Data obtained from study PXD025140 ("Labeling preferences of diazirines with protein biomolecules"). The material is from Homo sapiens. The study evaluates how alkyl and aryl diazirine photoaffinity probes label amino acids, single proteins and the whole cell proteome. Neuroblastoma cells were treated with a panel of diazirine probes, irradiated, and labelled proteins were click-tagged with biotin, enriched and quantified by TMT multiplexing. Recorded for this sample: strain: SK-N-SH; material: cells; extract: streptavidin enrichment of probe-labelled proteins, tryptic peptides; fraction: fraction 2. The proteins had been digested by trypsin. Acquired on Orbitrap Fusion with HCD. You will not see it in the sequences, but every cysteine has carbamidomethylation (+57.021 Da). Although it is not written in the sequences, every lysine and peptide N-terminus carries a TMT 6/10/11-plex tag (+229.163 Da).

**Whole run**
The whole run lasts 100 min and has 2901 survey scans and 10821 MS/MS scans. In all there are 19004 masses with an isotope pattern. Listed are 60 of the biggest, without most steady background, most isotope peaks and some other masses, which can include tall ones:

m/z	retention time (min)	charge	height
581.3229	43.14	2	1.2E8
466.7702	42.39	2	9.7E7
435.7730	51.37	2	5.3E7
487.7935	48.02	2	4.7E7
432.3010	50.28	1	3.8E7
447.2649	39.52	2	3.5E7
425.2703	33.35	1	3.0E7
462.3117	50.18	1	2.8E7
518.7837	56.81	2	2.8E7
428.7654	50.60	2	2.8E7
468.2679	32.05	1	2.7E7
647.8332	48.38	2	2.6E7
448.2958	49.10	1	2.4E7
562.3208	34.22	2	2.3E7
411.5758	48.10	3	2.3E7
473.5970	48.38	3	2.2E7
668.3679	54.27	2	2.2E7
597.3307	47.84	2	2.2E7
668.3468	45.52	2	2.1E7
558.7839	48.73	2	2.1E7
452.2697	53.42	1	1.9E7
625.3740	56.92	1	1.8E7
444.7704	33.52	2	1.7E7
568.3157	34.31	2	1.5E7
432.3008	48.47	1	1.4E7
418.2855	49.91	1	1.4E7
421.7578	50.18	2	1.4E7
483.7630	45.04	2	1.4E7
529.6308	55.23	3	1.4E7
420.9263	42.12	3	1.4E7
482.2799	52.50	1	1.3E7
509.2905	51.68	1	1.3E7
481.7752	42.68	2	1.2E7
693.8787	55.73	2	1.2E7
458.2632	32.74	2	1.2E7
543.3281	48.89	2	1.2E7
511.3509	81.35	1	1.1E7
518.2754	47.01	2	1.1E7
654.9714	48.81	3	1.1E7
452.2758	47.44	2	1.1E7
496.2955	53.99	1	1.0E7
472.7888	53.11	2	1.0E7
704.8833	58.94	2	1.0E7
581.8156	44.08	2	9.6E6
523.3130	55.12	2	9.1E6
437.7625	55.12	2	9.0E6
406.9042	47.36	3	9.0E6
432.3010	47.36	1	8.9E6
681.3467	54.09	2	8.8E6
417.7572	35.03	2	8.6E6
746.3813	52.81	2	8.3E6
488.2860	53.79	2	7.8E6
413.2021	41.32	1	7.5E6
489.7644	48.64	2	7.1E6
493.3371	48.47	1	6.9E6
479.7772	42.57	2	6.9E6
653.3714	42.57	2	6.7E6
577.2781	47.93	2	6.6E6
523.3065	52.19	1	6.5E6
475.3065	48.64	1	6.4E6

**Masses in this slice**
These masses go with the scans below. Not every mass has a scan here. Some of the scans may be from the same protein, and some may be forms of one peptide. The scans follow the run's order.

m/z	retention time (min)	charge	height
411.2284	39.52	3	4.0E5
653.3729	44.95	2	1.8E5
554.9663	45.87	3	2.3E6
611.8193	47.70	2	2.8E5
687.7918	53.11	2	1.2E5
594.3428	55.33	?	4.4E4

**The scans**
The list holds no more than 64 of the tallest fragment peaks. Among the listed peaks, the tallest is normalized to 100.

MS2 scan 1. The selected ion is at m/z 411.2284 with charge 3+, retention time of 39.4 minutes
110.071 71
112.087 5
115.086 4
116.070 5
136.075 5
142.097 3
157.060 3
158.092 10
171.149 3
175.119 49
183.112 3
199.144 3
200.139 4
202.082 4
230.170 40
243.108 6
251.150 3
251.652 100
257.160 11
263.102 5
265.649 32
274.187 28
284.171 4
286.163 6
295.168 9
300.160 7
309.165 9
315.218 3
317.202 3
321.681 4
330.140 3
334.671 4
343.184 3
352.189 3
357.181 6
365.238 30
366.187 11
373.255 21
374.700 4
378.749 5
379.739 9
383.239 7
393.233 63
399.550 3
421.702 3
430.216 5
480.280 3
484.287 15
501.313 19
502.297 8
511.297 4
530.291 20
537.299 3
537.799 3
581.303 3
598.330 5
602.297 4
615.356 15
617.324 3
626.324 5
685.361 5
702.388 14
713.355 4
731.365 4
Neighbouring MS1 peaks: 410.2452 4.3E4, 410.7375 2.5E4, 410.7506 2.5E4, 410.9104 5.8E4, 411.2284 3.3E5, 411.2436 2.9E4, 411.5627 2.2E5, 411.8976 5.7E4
Assigned peaks: 175.12 is y1, 274.19 is y2, 373.26 is y3, 501.31 is y4, 615.36 is y5, 702.39 is y6, 393.23 is b1, 530.29 is b2, 265.65 is b2++, 617.32 is b3, 309.17 is b3++, 731.37 is b4, 366.19 is b4++, 430.22 is b5++, 158.09 is y1-NH3, 257.16 is y2-NH3, 484.29 is y4-NH3, 598.33 is y5-NH3, 685.36 is y6-NH3, 343.18 is y6-NH3++, 300.16 is b3-H2O++, 713.36 is b4-H2O, 357.18 is b4-H2O++, 421.70 is b5-NH3++, 365.24 is a1, 502.30 is a2, 171.15 is int(VV-CO), 199.14 is int(VV), 202.08 is int(SN), 243.11 is int(NQ), 330.14 is int(SNQ), 110.07 is imm. H, 112.09 is imm. R-NH3, 136.08 is imm. Y, 230.17 is whole tag
Call: YHSNQVVR
Match probability: 99%
Other possibilities: none

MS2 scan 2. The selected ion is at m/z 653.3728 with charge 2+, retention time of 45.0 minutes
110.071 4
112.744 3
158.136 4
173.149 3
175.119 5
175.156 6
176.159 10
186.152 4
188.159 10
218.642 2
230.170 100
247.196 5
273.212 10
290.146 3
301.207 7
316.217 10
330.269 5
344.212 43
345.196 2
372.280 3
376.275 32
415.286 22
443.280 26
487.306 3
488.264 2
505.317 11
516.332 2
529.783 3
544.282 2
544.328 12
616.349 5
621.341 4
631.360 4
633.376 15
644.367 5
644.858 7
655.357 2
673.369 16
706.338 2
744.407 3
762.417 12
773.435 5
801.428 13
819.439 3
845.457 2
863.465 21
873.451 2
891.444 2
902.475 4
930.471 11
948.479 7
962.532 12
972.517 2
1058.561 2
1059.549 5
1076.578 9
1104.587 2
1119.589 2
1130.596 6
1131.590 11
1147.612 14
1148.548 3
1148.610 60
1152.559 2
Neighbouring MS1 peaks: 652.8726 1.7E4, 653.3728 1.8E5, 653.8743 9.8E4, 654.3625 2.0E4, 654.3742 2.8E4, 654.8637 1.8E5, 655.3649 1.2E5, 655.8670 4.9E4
Assigned peaks: 376.28 is y1, 505.32 is y2, 633.38 is y3, 762.42 is y4, 863.47 is y5, 962.53 is y6, 344.21 is b1, 443.28 is b2, 544.33 is b3, 673.37 is b4, 801.43 is b5, 930.47 is b6, 487.31 is y2-H2O, 616.35 is y3-NH3, 744.41 is y4-H2O, 845.46 is y5-H2O, 655.36 is b4-H2O, 316.22 is a1, 415.29 is a2, 516.33 is a3, 773.44 is a5, 902.48 is a6, 644.37 is prec-H2O++, 644.86 is prec-NH3++, 230.17 is whole tag
Call: NVTEQEK
Match probability: 99%
Other possibilities: none

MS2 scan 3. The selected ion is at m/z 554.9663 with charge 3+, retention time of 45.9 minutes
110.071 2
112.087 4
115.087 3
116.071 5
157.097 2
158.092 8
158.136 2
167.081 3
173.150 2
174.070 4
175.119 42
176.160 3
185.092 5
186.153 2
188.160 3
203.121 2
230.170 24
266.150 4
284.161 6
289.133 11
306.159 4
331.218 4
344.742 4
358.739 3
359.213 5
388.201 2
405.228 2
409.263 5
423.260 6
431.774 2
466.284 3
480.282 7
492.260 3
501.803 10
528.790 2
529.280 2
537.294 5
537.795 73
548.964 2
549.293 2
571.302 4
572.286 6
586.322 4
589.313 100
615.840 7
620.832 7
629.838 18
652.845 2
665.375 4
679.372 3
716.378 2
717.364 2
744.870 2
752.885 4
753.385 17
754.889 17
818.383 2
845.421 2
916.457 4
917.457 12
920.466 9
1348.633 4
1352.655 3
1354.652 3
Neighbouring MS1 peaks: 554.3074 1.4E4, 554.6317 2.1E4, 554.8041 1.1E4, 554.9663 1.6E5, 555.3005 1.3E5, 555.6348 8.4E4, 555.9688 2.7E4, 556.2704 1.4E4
Assigned peaks: 175.12 is y1, 306.16 is y2, 405.23 is y3, 492.26 is y4, 589.31 is y5, 818.38 is y7, 652.85 is y9++, 359.21 is b1, 358.74 is b2++, 423.26 is b3++, 480.28 is b4++, 537.80 is b5++, 586.32 is b6++, 629.84 is b7++, 679.37 is b8++, 158.09 is y1-NH3, 289.13 is y2-NH3, 388.20 is y3-NH3, 571.30 is y5-H2O, 572.29 is y5-NH3, 528.79 is b5-H2O++, 529.28 is b5-NH3++, 620.83 is b7-H2O++, 331.22 is a1, 548.96 is prec-H2O+++, 549.29 is prec-NH3+++, 157.10 is int(PS-CO), 167.08 is int(PS-H2O), 185.09 is int(PS), 266.15 is int(PSV-H2O), 284.16 is int(PSV), 716.38 is int(KEND), 112.09 is imm. R-NH3, 230.17 is whole tag
Call: EKENDPSVMR
Match probability: 99%
Other possibilities: none

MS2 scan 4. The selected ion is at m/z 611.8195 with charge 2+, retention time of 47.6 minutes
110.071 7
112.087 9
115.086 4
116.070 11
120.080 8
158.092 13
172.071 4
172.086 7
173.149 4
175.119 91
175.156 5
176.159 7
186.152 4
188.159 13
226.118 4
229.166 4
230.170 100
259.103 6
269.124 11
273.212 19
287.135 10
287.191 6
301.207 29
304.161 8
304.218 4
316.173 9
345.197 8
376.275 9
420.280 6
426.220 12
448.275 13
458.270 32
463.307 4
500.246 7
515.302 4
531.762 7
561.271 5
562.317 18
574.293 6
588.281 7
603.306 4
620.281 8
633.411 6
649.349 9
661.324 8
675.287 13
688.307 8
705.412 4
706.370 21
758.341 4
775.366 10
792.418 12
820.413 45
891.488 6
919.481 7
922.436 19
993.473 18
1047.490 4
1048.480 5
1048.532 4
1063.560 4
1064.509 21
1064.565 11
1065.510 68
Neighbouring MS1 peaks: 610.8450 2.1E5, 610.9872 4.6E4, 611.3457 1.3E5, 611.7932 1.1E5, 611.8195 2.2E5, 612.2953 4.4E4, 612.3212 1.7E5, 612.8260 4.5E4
Assigned peaks: 175.12 is y1, 304.16 is y2, 574.29 is y5, 661.32 is y6, 775.37 is y7, 922.44 is y8, 301.21 is b1, 448.28 is b2, 562.32 is b3, 649.35 is b4, 706.37 is b5, 820.41 is b6, 919.48 is b7, 1048.53 is b8, 158.09 is y1-NH3, 287.14 is y2-NH3, 500.25 is y4-NH3, 758.34 is y7-NH3, 273.21 is a1, 420.28 is a2, 792.42 is a6, 891.49 is a7, 603.31 is prec-NH3++, 172.07 is int(GN), 259.10 is int(NSG), 112.09 is imm. R-NH3, 120.08 is imm. F, 230.17 is whole tag
Call: AFNSGNVER
Match probability: 99%
Other possibilities: none

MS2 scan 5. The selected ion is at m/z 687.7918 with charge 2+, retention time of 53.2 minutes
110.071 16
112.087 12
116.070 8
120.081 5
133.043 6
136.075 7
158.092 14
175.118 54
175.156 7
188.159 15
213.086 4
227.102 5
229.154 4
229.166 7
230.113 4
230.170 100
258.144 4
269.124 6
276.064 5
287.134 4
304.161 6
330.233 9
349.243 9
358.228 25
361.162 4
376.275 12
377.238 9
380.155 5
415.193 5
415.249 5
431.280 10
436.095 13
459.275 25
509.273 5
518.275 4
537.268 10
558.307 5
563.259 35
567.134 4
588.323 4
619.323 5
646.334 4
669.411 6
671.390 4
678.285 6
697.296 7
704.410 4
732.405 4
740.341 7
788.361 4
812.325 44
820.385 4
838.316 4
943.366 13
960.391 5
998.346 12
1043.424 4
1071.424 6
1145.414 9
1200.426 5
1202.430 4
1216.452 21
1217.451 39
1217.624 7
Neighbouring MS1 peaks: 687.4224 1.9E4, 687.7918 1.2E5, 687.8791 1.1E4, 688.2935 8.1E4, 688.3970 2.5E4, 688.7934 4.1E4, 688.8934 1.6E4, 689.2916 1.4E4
Assigned peaks: 175.12 is y1, 304.16 is y2, 563.26 is y4, 678.29 is y5, 838.32 is y6, 998.35 is y7, 377.24 is b1, 537.27 is b2, 697.30 is b3, 812.33 is b4, 943.37 is b5, 1071.42 is b6, 158.09 is y1-NH3, 287.13 is y2-NH3, 415.19 is y3-NH3, 349.24 is a1, 509.27 is a2, 1043.42 is a6, 436.10 is int(CCD), 567.13 is int(CCDM), 112.09 is imm. R-NH3, 120.08 is imm. F, 133.04 is imm. C(cam), 230.17 is whole tag
Call: FCCDMQER
Match probability: 99%
Other possibilities: none

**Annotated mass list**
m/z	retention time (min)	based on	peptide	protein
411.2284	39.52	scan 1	YHSNQVVR	ACACA
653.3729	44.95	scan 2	NVTEQEK	ENO1
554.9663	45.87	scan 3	EKENDPSVMR	ACACA
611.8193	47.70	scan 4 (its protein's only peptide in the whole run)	AFNSGNVER	PSMD13 (rests on one peptide)
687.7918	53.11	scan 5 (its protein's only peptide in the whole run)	FCCDMQER	ISOC1 (rests on one peptide)
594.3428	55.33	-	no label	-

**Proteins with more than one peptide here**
- Scans 1 and 3: 2 peptides of Acetyl-CoA carboxylase 1 (ACACA, Q13085). These scans cover residues 746-755 and 1139-1146 of its 2346 residues.